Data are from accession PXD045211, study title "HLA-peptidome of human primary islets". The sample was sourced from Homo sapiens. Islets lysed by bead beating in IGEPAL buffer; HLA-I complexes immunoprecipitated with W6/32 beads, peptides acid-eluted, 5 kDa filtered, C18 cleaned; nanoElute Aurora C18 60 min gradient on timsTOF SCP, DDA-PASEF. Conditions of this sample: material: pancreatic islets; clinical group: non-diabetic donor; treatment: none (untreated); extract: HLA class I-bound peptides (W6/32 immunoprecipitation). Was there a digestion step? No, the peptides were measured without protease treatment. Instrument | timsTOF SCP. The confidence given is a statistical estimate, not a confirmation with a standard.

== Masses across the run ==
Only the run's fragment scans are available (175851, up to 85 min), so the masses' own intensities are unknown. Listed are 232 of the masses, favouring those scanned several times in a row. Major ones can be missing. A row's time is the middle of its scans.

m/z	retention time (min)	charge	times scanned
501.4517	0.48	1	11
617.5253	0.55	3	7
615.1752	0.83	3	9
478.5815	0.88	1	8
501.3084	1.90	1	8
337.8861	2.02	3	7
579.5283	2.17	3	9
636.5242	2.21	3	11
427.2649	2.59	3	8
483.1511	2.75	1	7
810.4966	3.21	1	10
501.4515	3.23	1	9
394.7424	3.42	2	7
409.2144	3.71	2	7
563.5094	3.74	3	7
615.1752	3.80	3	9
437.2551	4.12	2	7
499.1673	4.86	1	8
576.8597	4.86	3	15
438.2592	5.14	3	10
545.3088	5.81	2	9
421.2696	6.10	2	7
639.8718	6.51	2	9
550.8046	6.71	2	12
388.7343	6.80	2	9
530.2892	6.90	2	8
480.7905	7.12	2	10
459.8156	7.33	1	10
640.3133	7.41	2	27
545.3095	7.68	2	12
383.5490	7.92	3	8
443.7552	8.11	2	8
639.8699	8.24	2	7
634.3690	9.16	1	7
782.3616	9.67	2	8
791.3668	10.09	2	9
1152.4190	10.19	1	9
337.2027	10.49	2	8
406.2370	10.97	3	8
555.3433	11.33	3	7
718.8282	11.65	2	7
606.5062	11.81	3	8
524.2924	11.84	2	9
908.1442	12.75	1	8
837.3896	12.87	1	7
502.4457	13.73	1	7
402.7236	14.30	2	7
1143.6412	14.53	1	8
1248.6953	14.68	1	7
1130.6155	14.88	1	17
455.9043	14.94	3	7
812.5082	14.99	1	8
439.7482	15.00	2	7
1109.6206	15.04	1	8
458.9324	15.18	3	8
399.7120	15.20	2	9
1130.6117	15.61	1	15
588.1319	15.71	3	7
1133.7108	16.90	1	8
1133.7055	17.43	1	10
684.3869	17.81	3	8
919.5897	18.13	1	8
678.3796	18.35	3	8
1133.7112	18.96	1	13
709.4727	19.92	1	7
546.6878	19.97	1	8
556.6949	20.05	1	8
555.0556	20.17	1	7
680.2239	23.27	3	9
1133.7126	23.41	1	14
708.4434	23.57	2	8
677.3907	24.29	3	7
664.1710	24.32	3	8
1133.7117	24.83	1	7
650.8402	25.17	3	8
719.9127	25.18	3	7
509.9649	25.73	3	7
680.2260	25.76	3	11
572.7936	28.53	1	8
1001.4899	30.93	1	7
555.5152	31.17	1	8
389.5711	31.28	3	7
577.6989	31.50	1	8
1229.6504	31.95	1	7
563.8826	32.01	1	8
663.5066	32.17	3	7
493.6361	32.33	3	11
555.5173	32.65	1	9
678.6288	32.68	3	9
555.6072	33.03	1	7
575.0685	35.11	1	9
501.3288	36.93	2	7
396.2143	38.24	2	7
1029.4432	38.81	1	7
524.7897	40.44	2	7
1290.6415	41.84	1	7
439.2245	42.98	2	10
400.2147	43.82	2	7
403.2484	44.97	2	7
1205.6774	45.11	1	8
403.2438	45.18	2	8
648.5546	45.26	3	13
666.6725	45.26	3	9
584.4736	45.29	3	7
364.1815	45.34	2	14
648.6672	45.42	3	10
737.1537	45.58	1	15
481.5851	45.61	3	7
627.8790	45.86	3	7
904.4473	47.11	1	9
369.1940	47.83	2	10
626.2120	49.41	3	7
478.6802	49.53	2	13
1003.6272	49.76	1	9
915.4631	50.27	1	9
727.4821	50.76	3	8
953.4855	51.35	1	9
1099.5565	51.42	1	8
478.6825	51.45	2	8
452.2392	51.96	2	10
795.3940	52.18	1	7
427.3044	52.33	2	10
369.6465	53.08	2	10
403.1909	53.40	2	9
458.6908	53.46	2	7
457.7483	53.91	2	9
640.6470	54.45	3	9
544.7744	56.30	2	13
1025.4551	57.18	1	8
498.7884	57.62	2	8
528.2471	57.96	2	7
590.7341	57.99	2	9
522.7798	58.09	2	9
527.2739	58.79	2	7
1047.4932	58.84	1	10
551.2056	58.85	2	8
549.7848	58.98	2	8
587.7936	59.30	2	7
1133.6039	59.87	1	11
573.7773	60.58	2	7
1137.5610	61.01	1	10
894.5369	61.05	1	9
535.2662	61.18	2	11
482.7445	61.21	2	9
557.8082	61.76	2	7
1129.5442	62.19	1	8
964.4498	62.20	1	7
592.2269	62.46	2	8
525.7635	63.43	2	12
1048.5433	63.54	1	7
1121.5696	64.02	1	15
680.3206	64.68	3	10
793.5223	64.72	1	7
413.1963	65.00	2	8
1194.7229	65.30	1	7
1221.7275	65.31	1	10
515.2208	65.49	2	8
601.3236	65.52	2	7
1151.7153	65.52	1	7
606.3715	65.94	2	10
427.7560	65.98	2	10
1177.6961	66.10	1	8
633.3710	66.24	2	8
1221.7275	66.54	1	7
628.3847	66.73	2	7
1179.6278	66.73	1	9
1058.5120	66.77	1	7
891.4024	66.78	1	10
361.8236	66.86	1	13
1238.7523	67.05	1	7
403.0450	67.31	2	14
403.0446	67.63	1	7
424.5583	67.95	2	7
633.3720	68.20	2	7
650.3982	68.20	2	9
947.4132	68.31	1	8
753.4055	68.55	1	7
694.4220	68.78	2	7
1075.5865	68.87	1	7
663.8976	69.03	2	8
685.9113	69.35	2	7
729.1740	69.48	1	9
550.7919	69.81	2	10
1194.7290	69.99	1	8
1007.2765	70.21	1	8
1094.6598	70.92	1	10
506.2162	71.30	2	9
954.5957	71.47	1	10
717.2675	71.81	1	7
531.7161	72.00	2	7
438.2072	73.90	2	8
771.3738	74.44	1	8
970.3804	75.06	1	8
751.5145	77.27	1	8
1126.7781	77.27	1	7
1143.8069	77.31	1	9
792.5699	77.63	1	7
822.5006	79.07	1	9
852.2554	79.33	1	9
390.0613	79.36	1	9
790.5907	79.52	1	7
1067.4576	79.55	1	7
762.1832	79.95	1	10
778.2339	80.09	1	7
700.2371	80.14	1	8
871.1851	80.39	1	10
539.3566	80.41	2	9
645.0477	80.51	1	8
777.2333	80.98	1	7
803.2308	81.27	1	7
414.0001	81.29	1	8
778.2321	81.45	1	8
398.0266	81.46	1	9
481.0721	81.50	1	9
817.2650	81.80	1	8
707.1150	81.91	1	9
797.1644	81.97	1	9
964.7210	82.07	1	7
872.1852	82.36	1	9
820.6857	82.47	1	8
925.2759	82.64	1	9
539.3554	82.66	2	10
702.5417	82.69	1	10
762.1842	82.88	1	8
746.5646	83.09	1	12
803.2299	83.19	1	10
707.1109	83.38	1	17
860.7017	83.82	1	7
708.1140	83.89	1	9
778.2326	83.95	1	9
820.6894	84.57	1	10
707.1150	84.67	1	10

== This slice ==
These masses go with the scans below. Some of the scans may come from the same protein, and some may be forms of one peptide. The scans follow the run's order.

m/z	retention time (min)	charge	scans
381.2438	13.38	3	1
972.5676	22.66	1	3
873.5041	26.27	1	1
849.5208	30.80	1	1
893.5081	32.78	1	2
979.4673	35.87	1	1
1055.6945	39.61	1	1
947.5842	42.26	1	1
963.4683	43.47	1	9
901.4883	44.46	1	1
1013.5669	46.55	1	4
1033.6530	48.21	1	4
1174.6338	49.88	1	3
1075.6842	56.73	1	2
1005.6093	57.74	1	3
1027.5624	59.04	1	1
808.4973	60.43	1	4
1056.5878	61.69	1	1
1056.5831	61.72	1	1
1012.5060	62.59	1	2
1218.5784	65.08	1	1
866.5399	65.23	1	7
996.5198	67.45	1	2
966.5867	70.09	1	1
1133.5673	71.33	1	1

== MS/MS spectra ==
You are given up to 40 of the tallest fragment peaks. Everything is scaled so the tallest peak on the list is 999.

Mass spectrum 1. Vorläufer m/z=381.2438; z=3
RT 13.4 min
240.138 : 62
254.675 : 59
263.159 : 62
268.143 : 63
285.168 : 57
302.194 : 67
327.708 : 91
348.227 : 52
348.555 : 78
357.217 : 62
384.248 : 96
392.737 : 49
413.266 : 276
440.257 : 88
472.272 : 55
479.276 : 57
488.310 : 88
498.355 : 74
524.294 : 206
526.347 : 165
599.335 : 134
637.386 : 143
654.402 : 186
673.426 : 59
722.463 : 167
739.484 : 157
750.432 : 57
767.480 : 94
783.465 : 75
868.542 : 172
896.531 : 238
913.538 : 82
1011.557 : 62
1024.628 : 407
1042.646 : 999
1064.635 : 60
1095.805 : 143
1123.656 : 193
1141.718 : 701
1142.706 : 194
Plausible peptides:
1) RQKLQLEKV (prob. 99%)
Protein: Myosin-9 (MYH9, P35579) (or a close relative)
Peaks accounted for:
mz,ion
254.675,b4-H2O(2+)
268.143,b2-NH3
285.168,b2
327.708,b5(2+)
357.217,y3-H2O
384.248,b6(2+)
413.266,b3
440.257,b7-NH3(2+)
488.310,y4
498.355,a4
526.347,b4
599.335,y5-NH3
637.386,b5-NH3
654.402,b5
767.480,b6
868.542,a7
896.531,b7
1024.628,b8
1141.718,p
1142.706,p 13C

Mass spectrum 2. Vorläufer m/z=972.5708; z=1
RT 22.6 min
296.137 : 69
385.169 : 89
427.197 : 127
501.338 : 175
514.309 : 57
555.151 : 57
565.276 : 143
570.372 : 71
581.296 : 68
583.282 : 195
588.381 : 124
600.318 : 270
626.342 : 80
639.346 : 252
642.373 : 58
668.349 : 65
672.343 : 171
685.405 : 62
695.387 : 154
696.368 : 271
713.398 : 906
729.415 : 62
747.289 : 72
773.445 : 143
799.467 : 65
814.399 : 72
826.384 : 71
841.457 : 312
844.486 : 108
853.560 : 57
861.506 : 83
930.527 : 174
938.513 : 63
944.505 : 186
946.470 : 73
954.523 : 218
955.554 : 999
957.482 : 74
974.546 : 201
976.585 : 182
Plausible peptides:
1) AQANSKLQL (prob. 90%)
Protein: Laminin subunit beta-1 (LAMB1, P07942)
Peaks accounted for:
mz,ion
385.169,b4
501.338,y4
570.372,y5-H2O
583.282,b6-NH3
588.381,y5
600.318,b6
685.405,y6-NH3
695.387,b7-H2O
696.368,b7-NH3
713.398,b7
773.445,y7
841.457,b8
954.523,p-H2O
955.554,p-NH3

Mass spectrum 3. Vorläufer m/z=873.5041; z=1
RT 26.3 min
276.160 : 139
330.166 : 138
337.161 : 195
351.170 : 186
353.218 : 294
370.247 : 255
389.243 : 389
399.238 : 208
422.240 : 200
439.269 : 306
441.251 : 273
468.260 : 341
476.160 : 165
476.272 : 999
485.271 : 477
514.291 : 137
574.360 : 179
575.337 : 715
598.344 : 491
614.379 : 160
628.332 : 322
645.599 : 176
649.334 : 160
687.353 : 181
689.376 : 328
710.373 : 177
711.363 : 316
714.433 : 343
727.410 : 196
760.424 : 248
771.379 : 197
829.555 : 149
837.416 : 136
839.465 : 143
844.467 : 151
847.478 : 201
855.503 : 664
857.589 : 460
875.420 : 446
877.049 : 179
Plausible peptides:
1) LANVSIEK (prob. 95%)
Protein: Coatomer subunit beta (COPB1, P53618)
Peaks accounted for:
mz,ion
276.160,y2
330.166,SIE internal
389.243,y3
468.260,b5-NH3
476.272,y4
485.271,b5
575.337,y5
598.344,b6
689.376,y6
710.373,b7-NH3
727.410,b7
760.424,y7
855.503,p-H2O

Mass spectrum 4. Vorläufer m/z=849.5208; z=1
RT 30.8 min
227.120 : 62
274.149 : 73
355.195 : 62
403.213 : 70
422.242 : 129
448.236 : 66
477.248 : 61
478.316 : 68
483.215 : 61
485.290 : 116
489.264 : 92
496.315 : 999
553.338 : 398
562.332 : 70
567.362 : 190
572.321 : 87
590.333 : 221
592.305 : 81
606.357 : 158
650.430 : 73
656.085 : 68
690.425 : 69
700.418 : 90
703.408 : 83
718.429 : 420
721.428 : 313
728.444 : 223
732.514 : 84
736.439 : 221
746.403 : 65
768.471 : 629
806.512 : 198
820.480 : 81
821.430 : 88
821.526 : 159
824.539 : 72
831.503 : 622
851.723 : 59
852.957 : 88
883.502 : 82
Plausible peptides:
1) KPAGPPGIL (prob. 98%)
Protein: Myosin-9 (MYH9, P35579)
Peaks accounted for:
mz,ion
477.248,PAGPPG internal
496.315,y5
553.338,y6
690.425,a8
700.418,b8-H2O
718.429,b8
721.428,y8
831.503,p-H2O

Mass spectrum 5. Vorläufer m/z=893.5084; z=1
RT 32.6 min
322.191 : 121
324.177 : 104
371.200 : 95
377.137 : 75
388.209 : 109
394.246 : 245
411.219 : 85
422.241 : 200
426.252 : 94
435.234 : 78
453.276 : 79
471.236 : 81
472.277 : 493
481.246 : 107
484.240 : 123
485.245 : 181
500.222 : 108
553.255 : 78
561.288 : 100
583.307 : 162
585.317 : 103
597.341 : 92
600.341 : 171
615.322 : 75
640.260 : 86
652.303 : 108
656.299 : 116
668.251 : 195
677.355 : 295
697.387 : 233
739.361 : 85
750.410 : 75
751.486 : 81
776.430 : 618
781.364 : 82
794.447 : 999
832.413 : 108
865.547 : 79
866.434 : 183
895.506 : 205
Plausible peptides:
1) VPPQPGTVV (prob. 99%)
Protein: Epithelial splicing regulatory protein 1 (ESRP1, Q6NXG1)
Peaks accounted for:
mz,ion
394.246,a4
422.241,b4
472.277,y5
481.246,PQPGT internal
583.307,y6-NH3
600.341,y6
677.355,b7
697.387,y7
776.430,b8
794.447,y8

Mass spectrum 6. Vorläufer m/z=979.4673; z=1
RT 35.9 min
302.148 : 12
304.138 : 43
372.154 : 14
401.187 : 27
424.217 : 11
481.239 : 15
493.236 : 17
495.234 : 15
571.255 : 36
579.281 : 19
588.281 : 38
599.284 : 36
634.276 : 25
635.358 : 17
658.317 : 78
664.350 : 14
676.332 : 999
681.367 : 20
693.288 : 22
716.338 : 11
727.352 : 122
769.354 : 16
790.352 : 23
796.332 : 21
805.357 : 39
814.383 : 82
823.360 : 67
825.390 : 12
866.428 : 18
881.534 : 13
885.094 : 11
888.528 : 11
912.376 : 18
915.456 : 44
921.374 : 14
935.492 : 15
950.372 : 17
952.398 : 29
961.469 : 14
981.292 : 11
Plausible peptides:
1) GVM(ox)PPTQSF (prob. 99%)
Protein: ERBB receptor feedback inhibitor 1 (ERRFI1, Q9UJM3)
Peaks accounted for:
mz,ion
304.138,b3
401.187,b4
424.217,PPTQ internal
579.281,y5
599.284,b6
658.317,y6-H2O
676.332,y6
727.352,b7
805.357,y7-H2O
814.383,b8
823.360,y7
915.456,p-CH4SO
961.469,p-H2O

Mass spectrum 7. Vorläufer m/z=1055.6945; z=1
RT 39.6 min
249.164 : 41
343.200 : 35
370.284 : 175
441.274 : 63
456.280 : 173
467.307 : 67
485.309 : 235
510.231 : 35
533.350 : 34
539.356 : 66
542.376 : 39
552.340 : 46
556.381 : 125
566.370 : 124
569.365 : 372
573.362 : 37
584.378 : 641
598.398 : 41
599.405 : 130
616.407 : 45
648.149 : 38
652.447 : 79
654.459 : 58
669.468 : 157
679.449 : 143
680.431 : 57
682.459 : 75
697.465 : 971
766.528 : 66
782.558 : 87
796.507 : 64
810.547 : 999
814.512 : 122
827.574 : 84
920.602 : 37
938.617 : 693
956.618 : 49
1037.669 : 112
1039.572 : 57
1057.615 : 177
Plausible peptides:
1) KLKDVLLQV (prob. 99%)
Protein: Myosin-9 (MYH9, P35579)
Peaks accounted for:
mz,ion
343.200,KDV internal
370.284,b3
441.274,DVLL internal
456.280,LKDV internal
467.307,b4-H2O
485.309,b4
556.381,a5
566.370,b5-H2O
584.378,b5
669.468,a6
679.449,b6-H2O
680.431,b6-NH3
697.465,b6
782.558,a7
796.507,y7-H2O
810.547,b7
814.512,y7
920.602,b8-H2O
938.617,b8
1037.669,p-H2O

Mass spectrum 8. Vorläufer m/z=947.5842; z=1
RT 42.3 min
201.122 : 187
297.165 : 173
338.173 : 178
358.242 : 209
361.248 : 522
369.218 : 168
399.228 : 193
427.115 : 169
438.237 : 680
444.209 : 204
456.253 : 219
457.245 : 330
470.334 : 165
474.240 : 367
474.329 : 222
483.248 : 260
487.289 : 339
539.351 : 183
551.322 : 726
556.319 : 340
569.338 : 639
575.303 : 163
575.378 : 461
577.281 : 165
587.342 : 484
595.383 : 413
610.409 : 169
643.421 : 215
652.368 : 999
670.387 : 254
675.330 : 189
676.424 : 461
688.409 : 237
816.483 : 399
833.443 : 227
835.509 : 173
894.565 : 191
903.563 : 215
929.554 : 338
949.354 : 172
Plausible peptides:
1) SLATTLTKI (prob. 99%)
Protein: Coatomer subunit beta (COPB1, P53618)
Peaks accounted for:
mz,ion
201.122,b2
361.248,y3
456.253,b5-H2O
474.329,y4
569.338,b6-H2O
575.378,y5
587.342,b6
670.387,b7-H2O
676.424,y6
816.483,b8
929.554,p-H2O

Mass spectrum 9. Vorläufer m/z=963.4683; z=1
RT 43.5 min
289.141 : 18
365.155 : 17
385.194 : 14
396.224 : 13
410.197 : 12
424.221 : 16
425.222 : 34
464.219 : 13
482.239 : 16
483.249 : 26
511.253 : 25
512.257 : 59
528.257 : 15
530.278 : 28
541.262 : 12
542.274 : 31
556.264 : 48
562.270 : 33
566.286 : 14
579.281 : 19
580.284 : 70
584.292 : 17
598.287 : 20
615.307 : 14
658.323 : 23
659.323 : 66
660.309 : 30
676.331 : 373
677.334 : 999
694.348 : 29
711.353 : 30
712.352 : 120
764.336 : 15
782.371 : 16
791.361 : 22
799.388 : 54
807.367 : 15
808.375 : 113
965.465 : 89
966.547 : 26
Relative to scan 6, this peptide measures about 16.00 Da lighter. The peaks in common include scan 6's y5 and y6. Shifted by that mass: scan 6's b4 to 385.194, b7 to 711.353, y7 to 807.367.
Plausible peptides:
1) GVMPPTQSF (prob. 99%)
Protein: ERBB receptor feedback inhibitor 1 (ERRFI1, Q9UJM3)
Peaks accounted for:
mz,ion
385.194,b4
424.221,PPTQ internal
425.222,VMPP internal
464.219,y4-H2O
482.239,b5
511.253,PPTQS internal
579.281,y5
658.323,y6-H2O
659.323,y6-NH3
676.331,y6
711.353,b7
807.367,y7

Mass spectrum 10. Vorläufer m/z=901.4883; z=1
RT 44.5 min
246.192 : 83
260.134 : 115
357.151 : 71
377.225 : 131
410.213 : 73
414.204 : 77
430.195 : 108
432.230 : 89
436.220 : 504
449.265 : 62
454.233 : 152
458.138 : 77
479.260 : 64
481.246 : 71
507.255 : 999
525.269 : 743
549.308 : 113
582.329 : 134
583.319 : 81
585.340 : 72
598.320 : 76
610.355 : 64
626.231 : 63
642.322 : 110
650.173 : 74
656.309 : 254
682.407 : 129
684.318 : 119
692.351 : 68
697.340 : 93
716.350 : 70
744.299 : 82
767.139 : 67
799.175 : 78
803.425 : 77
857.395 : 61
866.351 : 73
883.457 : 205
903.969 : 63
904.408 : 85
Plausible peptides:
1) (pyro)-QQLTAMKV (prob. 99%)
Protein: Myosin-9 (MYH9, P35579) (or a close relative)
Peaks accounted for:
mz,ion
377.225,y3
432.230,TAMK internal
436.220,b4-H2O
454.233,b4
507.255,b5-H2O
525.269,b5
549.308,y5
656.309,b6

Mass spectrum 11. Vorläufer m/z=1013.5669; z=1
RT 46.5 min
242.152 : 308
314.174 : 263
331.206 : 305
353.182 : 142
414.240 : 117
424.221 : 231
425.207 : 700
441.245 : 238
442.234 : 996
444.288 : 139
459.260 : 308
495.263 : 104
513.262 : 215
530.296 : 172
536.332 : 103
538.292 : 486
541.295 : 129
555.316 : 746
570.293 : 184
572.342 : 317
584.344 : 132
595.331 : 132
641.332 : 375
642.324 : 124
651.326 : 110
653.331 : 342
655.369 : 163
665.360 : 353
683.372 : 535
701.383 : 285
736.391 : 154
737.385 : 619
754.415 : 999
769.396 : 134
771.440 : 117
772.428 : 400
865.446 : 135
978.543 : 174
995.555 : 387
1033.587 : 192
Plausible peptides:
1) QIAELQAQI (prob. 99%)
Protein: Myosin-9 (MYH9, P35579) (or a close relative)
Peaks accounted for:
mz,ion
242.152,b2
314.174,IAE internal
331.206,y3
414.240,a4
424.221,b4-H2O
425.207,b4-NH3
441.245,y4-H2O
442.234,b4
459.260,y4
538.292,b5-NH3
555.316,b5
572.342,y5
665.360,b6-H2O
683.372,b6
701.383,y6
736.391,b7-H2O
737.385,b7-NH3
754.415,b7
772.428,y7
865.446,b8-NH3
995.555,p-H2O

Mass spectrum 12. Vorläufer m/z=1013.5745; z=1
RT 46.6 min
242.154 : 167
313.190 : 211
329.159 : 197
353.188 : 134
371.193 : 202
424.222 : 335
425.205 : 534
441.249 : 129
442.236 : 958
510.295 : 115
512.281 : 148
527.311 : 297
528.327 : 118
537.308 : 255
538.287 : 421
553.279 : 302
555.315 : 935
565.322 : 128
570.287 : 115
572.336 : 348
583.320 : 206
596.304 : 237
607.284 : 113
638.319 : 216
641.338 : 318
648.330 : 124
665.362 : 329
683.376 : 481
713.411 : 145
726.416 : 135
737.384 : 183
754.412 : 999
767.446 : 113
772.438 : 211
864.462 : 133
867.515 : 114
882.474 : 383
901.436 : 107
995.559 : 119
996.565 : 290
Same precursor as scan 11 and at about the same time. Recurring here: scan 11's b2, b4, b5, b6, b7, y5 and y7.
Plausible peptides:
1) QIAELQAQI (prob. 99%)
Protein: Myosin-9 (MYH9, P35579) (or a close relative)
Peaks accounted for:
mz,ion
242.154,b2
313.190,b3
353.188,ELQ-H2O internal
371.193,ELQ internal
424.222,b4-H2O
425.205,b4-NH3
441.249,y4-H2O
442.236,b4
537.308,b5-H2O
538.287,b5-NH3
555.315,b5
572.336,y5
665.362,b6-H2O
683.376,b6
726.416,a7
737.384,b7-NH3
754.412,b7
772.438,y7
864.462,b8-H2O
867.515,y8-H2O
882.474,b8
995.559,p-H2O
996.565,p-NH3

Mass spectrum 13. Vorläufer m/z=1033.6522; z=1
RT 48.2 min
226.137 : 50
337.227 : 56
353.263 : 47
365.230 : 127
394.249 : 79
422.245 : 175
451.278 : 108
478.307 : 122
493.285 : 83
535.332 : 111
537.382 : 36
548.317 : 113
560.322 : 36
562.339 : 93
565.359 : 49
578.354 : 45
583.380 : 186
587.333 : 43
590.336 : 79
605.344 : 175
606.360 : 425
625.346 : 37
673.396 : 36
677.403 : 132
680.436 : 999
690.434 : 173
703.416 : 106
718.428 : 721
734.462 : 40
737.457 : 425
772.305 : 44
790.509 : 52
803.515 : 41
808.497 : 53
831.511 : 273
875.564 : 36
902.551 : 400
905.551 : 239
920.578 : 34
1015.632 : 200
Against scan 4, the neutral mass is about 184.13 Da heavier. Shared peaks include scan 4's b8. Moved by the same mass: scan 4's y5 to 680.436 (y7 here), y6 to 737.457 (y8 here), y8 to 905.551 (y10 here).
Plausible peptides:
1) KPAGPPGILAL (prob. 99%)
Protein: Myosin-9 (MYH9, P35579)
Peaks accounted for:
mz,ion
478.307,PPGIL internal
548.317,b6
583.380,y6
587.333,b7-H2O
605.344,b7
680.436,y7
690.434,a8
718.428,b8
737.457,y8
803.515,a9
808.497,y9
831.511,b9
902.551,b10
905.551,y10
1015.632,p-H2O

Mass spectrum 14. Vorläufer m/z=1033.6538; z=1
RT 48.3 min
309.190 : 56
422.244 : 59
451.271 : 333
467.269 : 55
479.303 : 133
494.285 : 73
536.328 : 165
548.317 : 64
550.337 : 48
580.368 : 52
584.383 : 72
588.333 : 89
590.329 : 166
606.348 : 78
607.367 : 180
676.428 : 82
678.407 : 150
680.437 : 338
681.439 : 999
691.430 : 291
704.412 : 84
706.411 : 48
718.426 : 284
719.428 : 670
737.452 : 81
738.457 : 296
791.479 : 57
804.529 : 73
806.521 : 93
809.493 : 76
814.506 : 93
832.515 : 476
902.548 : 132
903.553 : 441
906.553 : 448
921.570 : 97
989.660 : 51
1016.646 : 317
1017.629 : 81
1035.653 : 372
Same precursor as scan 13 and at about the same time. Shared peaks include scan 13's b6, b8, b10, y7 and y8.
Plausible peptides:
1) KPAGPPGILAL (prob. 99%)
Protein: Myosin-9 (MYH9, P35579)
Peaks accounted for:
mz,ion
451.271,b5
548.317,b6
680.437,y7
718.426,b8
737.452,y8
902.548,b10

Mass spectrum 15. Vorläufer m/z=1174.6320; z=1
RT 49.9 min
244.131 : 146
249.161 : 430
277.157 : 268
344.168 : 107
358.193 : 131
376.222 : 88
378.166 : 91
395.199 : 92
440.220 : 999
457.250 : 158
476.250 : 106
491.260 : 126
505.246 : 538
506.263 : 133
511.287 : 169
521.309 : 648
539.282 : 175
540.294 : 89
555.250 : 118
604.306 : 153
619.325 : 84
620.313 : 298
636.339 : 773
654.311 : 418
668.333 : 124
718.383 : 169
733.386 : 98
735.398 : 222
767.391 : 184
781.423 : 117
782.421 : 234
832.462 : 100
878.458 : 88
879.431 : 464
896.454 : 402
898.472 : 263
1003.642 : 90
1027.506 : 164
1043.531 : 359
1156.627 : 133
Plausible peptides:
1) YLYVDKNFI (prob. 99%)
Protein: Myosin-9 (MYH9, P35579)
Peaks accounted for:
mz,ion
244.131,DK internal
249.161,a2
277.157,b2
376.222,LYV internal
378.166,YVD internal
440.220,b3
457.250,VDKN internal
491.260,LYVD internal
505.246,DKNF internal
506.263,YVDK internal
511.287,a4
521.309,y4
539.282,b4
540.294,b4 13C
619.325,y5-NH3
636.339,y5
654.311,b5
718.383,y6-NH3
735.398,y6
782.421,b6
878.458,b7-H2O
879.431,b7-NH3
896.454,b7
898.472,y7
1043.531,b8
1156.627,p-H2O

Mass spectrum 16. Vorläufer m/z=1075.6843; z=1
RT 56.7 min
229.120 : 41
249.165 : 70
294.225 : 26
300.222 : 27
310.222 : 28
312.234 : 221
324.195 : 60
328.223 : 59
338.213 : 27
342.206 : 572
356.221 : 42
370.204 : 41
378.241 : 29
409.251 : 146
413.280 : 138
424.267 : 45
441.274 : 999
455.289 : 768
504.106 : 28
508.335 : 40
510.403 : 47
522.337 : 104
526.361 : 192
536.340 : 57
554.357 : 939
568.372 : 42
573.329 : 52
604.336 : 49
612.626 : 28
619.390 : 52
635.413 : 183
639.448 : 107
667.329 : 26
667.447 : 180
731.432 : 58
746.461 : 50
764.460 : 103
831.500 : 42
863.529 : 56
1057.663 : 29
Plausible peptides:
1) VIVELIYKV (prob. 99%)
Protein: Coatomer subunit beta (COPB1, P53618)
Peaks accounted for:
mz,ion
229.120,VE internal
312.234,b3
324.195,IVE-H2O internal
338.213,ELI-H2O internal
342.206,IVE internal
356.221,ELI internal
409.251,y3
413.280,a4
441.274,b4
455.289,IVEL internal
522.337,y4
526.361,a5
536.340,b5-H2O
554.357,b5
635.413,y5
639.448,a6
667.447,b6
746.461,y6-H2O
764.460,y6
863.529,y7
1057.663,p-H2O

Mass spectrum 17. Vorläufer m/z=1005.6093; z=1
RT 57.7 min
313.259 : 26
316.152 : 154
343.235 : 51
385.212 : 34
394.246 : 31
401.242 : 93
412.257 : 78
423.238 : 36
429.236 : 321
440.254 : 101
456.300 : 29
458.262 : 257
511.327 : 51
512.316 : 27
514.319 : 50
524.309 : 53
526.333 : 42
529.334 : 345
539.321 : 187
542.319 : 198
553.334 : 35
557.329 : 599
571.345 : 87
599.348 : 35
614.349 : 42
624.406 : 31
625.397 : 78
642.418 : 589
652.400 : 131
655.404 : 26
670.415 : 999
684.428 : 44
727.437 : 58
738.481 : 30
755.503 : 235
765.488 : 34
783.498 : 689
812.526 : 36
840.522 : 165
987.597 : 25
Plausible peptides:
1) KITDVIIGF (prob. 99%)
Protein: Myosin-9 (MYH9, P35579)
Peaks accounted for:
mz,ion
316.152,TDV internal
343.235,b3
429.236,ITDV internal
440.254,b4-H2O
458.262,b4
529.334,a5
539.321,b5-H2O
557.329,b5
642.418,a6
652.400,b6-H2O
670.415,b6
755.503,a7
765.488,b7-H2O
783.498,b7
812.526,a8
840.522,b8
987.597,p-H2O

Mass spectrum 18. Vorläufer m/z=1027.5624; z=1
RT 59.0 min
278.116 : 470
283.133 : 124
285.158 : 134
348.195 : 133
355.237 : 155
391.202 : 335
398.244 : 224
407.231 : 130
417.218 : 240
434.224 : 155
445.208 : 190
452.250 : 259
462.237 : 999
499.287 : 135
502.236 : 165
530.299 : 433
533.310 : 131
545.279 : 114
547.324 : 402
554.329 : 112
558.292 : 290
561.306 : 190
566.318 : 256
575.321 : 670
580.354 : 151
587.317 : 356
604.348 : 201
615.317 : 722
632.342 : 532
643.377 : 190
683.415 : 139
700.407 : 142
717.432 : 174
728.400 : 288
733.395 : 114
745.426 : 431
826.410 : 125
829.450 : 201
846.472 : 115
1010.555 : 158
Plausible peptides:
1) ALYNIGLTY (prob. 99%)
Protein: Intraflagellar transport protein 88 homolog (IFT88, Q13099)
Peaks accounted for:
mz,ion
278.116,YN internal
283.133,y2
285.158,NIG internal
348.195,b3
391.202,LYN internal
398.244,NIGL internal
445.208,b4-NH3
462.237,b4
547.324,a5
558.292,b5-NH3
566.318,y5
575.321,b5
604.348,a6
615.317,b6-NH3
632.342,b6
717.432,a7
728.400,b7-NH3
745.426,b7
826.410,y7-NH3
829.450,b8-NH3
846.472,b8

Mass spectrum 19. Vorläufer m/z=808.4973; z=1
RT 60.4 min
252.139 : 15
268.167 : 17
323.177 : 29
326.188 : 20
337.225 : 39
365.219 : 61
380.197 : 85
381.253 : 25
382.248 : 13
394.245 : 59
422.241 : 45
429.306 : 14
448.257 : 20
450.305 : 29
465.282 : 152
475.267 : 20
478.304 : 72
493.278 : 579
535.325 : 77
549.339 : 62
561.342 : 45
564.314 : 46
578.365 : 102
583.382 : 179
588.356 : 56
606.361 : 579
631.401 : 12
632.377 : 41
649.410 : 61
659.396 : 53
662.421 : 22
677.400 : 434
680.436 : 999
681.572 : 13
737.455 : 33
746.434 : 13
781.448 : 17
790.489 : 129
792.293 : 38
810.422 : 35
Relative to scan 13, the neutral mass is about 225.15 Da lighter. Recurring here: scan 13's y6, y7 and y8. Shifted by that mass: that scan's b7 to 380.197 (b5 here), b8 to 493.278 (b6 here), b9 to 606.361 (b7 here), b10 to 677.400 (b8 here).
Plausible peptides:
1) AGPPGILAL (prob. 99%)
Protein: Myosin-9 (MYH9, P35579)
Peaks accounted for:
mz,ion
252.139,GPP internal
268.167,PGI internal
323.177,b4
365.219,PPGI internal
380.197,b5
381.253,PGIL internal
429.306,y4
465.282,a6
475.267,b6-H2O
478.304,PPGIL internal
493.278,b6
549.339,PPGILA internal
578.365,a7
583.382,y6
588.356,b7-H2O
606.361,b7
649.410,a8
659.396,b8-H2O
677.400,b8
680.436,y7
737.455,y8
790.489,p-H2O

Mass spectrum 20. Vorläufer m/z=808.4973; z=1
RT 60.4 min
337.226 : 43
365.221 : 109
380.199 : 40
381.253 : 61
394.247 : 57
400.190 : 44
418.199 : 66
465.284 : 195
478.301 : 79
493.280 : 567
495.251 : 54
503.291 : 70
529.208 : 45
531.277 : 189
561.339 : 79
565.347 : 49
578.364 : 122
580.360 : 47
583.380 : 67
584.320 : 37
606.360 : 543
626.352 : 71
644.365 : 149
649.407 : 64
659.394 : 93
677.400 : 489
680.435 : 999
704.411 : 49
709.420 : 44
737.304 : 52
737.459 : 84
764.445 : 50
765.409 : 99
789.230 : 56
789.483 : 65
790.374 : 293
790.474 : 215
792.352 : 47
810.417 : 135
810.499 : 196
The same precursor as scan 19 and at about the same time. The peaks in common include scan 19's b5, b6, b7, b8, y6, y7 and y8.
Plausible peptides:
1) AGPPGILAL (prob. 99%)
Protein: Myosin-9 (MYH9, P35579)
Peaks accounted for:
mz,ion
365.221,PPGI internal
380.199,b5
381.253,PGIL internal
465.284,a6
478.301,PPGIL internal
493.280,b6
578.364,a7
583.380,y6
606.360,b7
649.407,a8
659.394,b8-H2O
677.400,b8
680.435,y7
737.459,y8
790.474,p-H2O

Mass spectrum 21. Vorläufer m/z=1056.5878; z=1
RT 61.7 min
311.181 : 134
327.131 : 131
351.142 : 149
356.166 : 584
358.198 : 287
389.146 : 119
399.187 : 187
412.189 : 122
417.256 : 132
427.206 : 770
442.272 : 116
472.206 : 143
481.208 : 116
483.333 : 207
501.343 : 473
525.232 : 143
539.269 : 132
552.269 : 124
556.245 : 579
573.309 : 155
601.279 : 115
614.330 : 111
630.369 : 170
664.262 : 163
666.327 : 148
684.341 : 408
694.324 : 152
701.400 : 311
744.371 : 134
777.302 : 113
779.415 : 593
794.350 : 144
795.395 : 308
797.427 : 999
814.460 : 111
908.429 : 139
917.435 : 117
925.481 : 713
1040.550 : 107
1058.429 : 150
Plausible peptides:
1) (pyro)-QLMAEKLQL (prob. 99%)
Protein: Myosin-9 (MYH9, P35579)
Peaks accounted for:
mz,ion
356.166,b3
427.206,b4
442.272,AEKL internal
483.333,y4-H2O
501.343,y4
556.245,b5
666.327,b6-H2O
684.341,b6
779.415,b7-H2O
797.427,b7
814.460,y7-H2O
925.481,b8

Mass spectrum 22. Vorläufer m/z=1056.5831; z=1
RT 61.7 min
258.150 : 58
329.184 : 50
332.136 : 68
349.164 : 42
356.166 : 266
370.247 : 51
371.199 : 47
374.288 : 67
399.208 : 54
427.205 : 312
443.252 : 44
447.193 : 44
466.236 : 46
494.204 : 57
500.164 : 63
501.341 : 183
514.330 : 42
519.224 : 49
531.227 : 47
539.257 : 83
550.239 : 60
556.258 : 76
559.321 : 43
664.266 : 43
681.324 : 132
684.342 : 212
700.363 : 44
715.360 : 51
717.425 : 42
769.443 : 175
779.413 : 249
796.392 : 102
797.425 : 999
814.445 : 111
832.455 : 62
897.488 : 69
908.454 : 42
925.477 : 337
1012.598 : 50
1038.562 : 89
Same precursor as scan 21 and at about the same time. Shared peaks include scan 21's b3, b4, b5, b6, b7, b8 and y4.
Plausible peptides:
1) (pyro)-QLMAEKLQL (prob. 99%)
Protein: Myosin-9 (MYH9, P35579)
Peaks accounted for:
mz,ion
258.150,EK internal
329.184,AEK internal
356.166,b3
370.247,KLQ internal
399.208,a4
427.205,b4
501.341,y4
556.258,b5
684.342,b6
779.413,b7-H2O
797.425,b7
814.445,y7-H2O
832.455,y7
897.488,a8
908.454,b8-NH3
925.477,b8
1038.562,p-H2O

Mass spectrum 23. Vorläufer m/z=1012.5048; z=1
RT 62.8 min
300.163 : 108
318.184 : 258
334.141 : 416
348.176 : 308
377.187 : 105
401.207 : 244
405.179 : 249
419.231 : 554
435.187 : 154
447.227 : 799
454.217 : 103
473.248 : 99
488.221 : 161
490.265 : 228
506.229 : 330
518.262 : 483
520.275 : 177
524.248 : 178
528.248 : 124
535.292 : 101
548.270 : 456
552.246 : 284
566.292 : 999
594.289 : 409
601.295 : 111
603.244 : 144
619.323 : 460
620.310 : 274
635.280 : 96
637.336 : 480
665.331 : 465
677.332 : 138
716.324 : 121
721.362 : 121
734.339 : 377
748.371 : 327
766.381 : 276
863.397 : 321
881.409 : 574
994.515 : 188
Plausible peptides:
1) FLGEFATDI (prob. 99%)
Protein: Epithelial splicing regulatory protein 1 (ESRP1, Q6NXG1)
Peaks accounted for:
mz,ion
318.184,b3
334.141,GEF internal
348.176,y3
401.207,y4-H2O
405.179,GEFA internal
419.231,a4
435.187,FATD internal
447.227,b4
548.270,y5-H2O
566.292,y5
594.289,b5
637.336,a6
665.331,b6
734.339,y7-H2O
748.371,b7-H2O
766.381,b7
863.397,b8-H2O
881.409,b8

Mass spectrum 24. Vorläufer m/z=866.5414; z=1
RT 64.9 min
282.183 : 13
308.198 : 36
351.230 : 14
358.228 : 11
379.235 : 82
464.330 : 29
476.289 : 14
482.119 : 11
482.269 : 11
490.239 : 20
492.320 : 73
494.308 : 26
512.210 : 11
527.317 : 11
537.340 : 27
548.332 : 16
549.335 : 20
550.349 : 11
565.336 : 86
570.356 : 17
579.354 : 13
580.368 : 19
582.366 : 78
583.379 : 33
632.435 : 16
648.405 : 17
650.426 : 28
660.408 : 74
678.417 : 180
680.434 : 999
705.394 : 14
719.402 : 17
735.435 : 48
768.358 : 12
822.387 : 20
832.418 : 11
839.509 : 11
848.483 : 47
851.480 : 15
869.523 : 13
Plausible peptides:
1) SVPPLALGL (prob. 99%)
Protein: Engulfment and cell motility protein 3 (ELMO3, Q96BJ8)
Peaks accounted for:
mz,ion
282.183,PLA internal
308.198,PPL internal
379.235,PPLA internal
476.289,b5-H2O
492.320,PPLAL internal
494.308,b5
537.340,a6
549.335,PPLALG internal
565.336,b6
583.379,y6
650.426,a7
660.408,b7-H2O
678.417,b7
680.434,y7
735.435,b8

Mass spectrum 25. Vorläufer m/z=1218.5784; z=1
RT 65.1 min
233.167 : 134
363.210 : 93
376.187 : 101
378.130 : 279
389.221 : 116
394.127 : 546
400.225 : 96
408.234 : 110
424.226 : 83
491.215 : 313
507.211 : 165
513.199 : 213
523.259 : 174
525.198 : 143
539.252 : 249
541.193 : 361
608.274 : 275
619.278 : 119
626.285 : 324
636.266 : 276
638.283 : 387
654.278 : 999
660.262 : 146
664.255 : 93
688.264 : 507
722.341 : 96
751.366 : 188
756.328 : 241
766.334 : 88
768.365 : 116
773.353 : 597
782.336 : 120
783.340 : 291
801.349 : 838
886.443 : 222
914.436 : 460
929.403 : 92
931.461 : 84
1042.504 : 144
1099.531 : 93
Plausible peptides:
1) FIYDDFLQGT (prob. 99%)
Protein: Grancalcin (GCA, P28676)
Peaks accounted for:
mz,ion
233.167,a2
376.187,DFL internal
378.130,DDF internal
389.221,FLQ internal
394.127,YDD internal
400.225,y4-H2O
424.226,b3
491.215,DDFL internal
507.211,IYDD internal
539.252,b4
541.193,YDDF internal
626.285,a5
636.266,b5-H2O
654.278,b5
773.353,a6
783.340,b6-H2O
801.349,b6
886.443,a7
914.436,b7
1042.504,b8
1099.531,b9

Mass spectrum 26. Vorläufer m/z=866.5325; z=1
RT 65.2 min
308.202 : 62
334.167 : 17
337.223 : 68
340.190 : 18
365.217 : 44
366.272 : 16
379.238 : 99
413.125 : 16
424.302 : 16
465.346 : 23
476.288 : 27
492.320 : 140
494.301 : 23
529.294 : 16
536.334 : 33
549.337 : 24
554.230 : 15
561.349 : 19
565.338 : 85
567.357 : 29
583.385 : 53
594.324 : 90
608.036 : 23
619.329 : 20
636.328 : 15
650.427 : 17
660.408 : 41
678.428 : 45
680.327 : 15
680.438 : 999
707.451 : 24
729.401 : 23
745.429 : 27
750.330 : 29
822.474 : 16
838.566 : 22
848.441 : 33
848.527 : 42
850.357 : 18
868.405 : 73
Same precursor as scan 24 and at about the same time. The peaks in common include scan 24's b5, b6, b7, y6 and y7.
Plausible peptides:
1) SVPPLALGL (prob. 99%)
Protein: Engulfment and cell motility protein 3 (ELMO3, Q96BJ8)
Peaks accounted for:
mz,ion
308.202,PPL internal
379.238,PPLA internal
476.288,b5-H2O
492.320,PPLAL internal
494.301,b5
549.337,PPLALG internal
565.338,b6
583.385,y6
650.427,a7
660.408,b7-H2O
678.428,b7
680.438,y7
848.527,p-H2O

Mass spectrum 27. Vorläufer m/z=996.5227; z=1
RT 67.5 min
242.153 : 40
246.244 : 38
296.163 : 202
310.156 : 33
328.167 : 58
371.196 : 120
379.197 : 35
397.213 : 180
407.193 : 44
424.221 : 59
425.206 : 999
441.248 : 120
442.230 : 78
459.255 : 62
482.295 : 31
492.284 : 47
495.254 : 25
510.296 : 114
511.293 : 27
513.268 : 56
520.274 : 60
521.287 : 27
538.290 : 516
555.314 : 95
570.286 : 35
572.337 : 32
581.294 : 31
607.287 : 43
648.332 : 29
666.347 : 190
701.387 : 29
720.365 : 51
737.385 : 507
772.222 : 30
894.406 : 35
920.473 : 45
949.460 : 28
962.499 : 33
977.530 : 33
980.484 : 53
Against scan 11, this peptide measures about 17.04 Da lighter. Recurring here: scan 11's y4, y5 and y6. Shifted by that mass: that scan's b7 to 737.385.
Plausible peptides:
1) (pyro)-QIAELQAQI (prob. 90%)
Protein: Myosin-9 (MYH9, P35579) (or a close relative)
Peaks accounted for:
mz,ion
242.153,y2-H2O
296.163,b3
328.167,QAQ internal
371.196,ELQ internal
397.213,a4
407.193,b4-H2O
425.206,b4
441.248,y4-H2O
442.230,y4-NH3
459.255,y4
510.296,a5
511.293,a5 13C
520.274,b5-H2O
538.290,b5
555.314,y5-NH3
572.337,y5
648.332,b6-H2O
666.347,b6
701.387,y6
720.365,b7-NH3
737.385,b7

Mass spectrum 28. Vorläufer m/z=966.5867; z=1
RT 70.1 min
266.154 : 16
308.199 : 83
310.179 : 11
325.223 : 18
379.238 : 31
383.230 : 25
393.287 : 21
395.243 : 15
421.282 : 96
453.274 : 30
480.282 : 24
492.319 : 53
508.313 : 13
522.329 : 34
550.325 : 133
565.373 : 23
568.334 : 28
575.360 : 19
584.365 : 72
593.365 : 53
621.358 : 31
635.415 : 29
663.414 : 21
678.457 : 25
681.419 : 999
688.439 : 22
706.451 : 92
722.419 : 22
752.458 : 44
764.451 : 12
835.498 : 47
Plausible peptides:
1) TLAPPILEL (prob. 99%)
Protein: Engulfment and cell motility protein 3 (ELMO3, Q96BJ8)
Peaks accounted for:
mz,ion
266.154,APP internal
308.199,PPI internal
379.238,LAPP internal
383.230,b4
421.282,PPIL internal
453.274,PILE internal
480.282,b5
550.325,PPILE internal
565.373,a6
575.360,b6-H2O
584.365,y5
593.365,b6
663.414,y6-H2O
678.457,a7
681.419,y6
688.439,b7-H2O
706.451,b7
752.458,y7
835.498,b8

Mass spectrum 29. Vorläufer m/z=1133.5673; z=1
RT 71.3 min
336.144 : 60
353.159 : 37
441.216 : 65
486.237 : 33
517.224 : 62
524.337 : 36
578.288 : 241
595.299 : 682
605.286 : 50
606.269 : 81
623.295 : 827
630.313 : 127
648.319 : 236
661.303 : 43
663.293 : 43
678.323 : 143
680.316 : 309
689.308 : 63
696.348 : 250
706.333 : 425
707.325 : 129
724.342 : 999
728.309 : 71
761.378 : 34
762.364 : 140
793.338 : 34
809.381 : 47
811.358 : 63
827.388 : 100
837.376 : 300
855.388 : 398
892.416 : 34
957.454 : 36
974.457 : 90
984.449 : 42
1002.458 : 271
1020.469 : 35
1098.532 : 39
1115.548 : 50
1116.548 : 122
Plausible peptides:
1) (pyro)-QLFNHTMFI (prob. 99%)
Protein: Myosin-9 (MYH9, P35579) (or a close relative)
Peaks accounted for:
mz,ion
353.159,NHT internal
486.237,b4
517.224,HTMF internal
595.299,a5
605.286,b5-H2O
606.269,b5-NH3
623.295,b5
630.313,y5-H2O
648.319,y5
696.348,a6
706.333,b6-H2O
707.325,b6-NH3
724.342,b6
762.364,y6
827.388,a7
837.376,b7-H2O
855.388,b7
892.416,y7-NH3
974.457,a8
984.449,b8-H2O
1002.458,b8
1115.548,p-H2O

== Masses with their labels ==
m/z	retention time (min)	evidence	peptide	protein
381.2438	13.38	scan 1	RQKLQLEKV	MYH9 (or a close relative)
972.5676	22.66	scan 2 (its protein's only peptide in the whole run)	AQANSKLQL	LAMB1 (rests on one peptide)
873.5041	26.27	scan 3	LANVSIEK	COPB1
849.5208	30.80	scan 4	KPAGPPGIL	MYH9
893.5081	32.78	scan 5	VPPQPGTVV	ESRP1
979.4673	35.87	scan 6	GVM(ox)PPTQSF	ERRFI1
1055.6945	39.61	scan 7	KLKDVLLQV	MYH9
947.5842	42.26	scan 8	SLATTLTKI	COPB1
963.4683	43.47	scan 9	GVMPPTQSF	ERRFI1
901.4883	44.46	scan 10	(pyro)-QQLTAMKV	MYH9 (or a close relative)
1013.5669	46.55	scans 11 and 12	QIAELQAQI	MYH9 (or a close relative)
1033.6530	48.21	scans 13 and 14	KPAGPPGILAL	MYH9
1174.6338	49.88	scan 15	YLYVDKNFI	MYH9
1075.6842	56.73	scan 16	VIVELIYKV	COPB1
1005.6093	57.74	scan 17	KITDVIIGF	MYH9
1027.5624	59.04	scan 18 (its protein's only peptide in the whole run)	ALYNIGLTY	IFT88 (rests on one peptide)
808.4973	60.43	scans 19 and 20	AGPPGILAL	MYH9
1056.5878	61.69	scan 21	(pyro)-QLMAEKLQL	MYH9
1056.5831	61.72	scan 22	(pyro)-QLMAEKLQL	MYH9
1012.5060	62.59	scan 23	FLGEFATDI	ESRP1
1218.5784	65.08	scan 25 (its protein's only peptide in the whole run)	FIYDDFLQGT	GCA (rests on one peptide)
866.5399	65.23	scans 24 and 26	SVPPLALGL	ELMO3
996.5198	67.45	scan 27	(pyro)-QIAELQAQI	MYH9 (or a close relative)
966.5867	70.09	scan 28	TLAPPILEL	ELMO3
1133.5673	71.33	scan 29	(pyro)-QLFNHTMFI	MYH9 (or a close relative)

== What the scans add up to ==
- Scans 1, 4, 7, 10, 11, 12, 13, 14, 15, 17, 19, 20, 21, 22, 27 and 29: 11 peptides of Myosin-9 (MYH9, P35579). These scans cover residues 9-17, 478-486, 517-527, 778-786, 804-811, 877-885, 959-967, 1063-1071 and 1843-1851 of its 1960 residues. 4 of the peptides could also come from a close relative.
- Scans 3, 8 and 16: 3 peptides of Coatomer subunit beta (COPB1, P53618). These scans cover residues 226-234, 556-564 and 906-913 of its 953 residues.
- Scans 5 and 23: 2 peptides of Epithelial splicing regulatory protein 1 (ESRP1, Q6NXG1). These scans cover residues 464-472 and 627-635 of its 681 residues.
- Scans 24, 26 and 28: 2 peptides of Engulfment and cell motility protein 3 (ELMO3, Q96BJ8). These scans cover residues 184-192 and 515-523 of its 720 residues.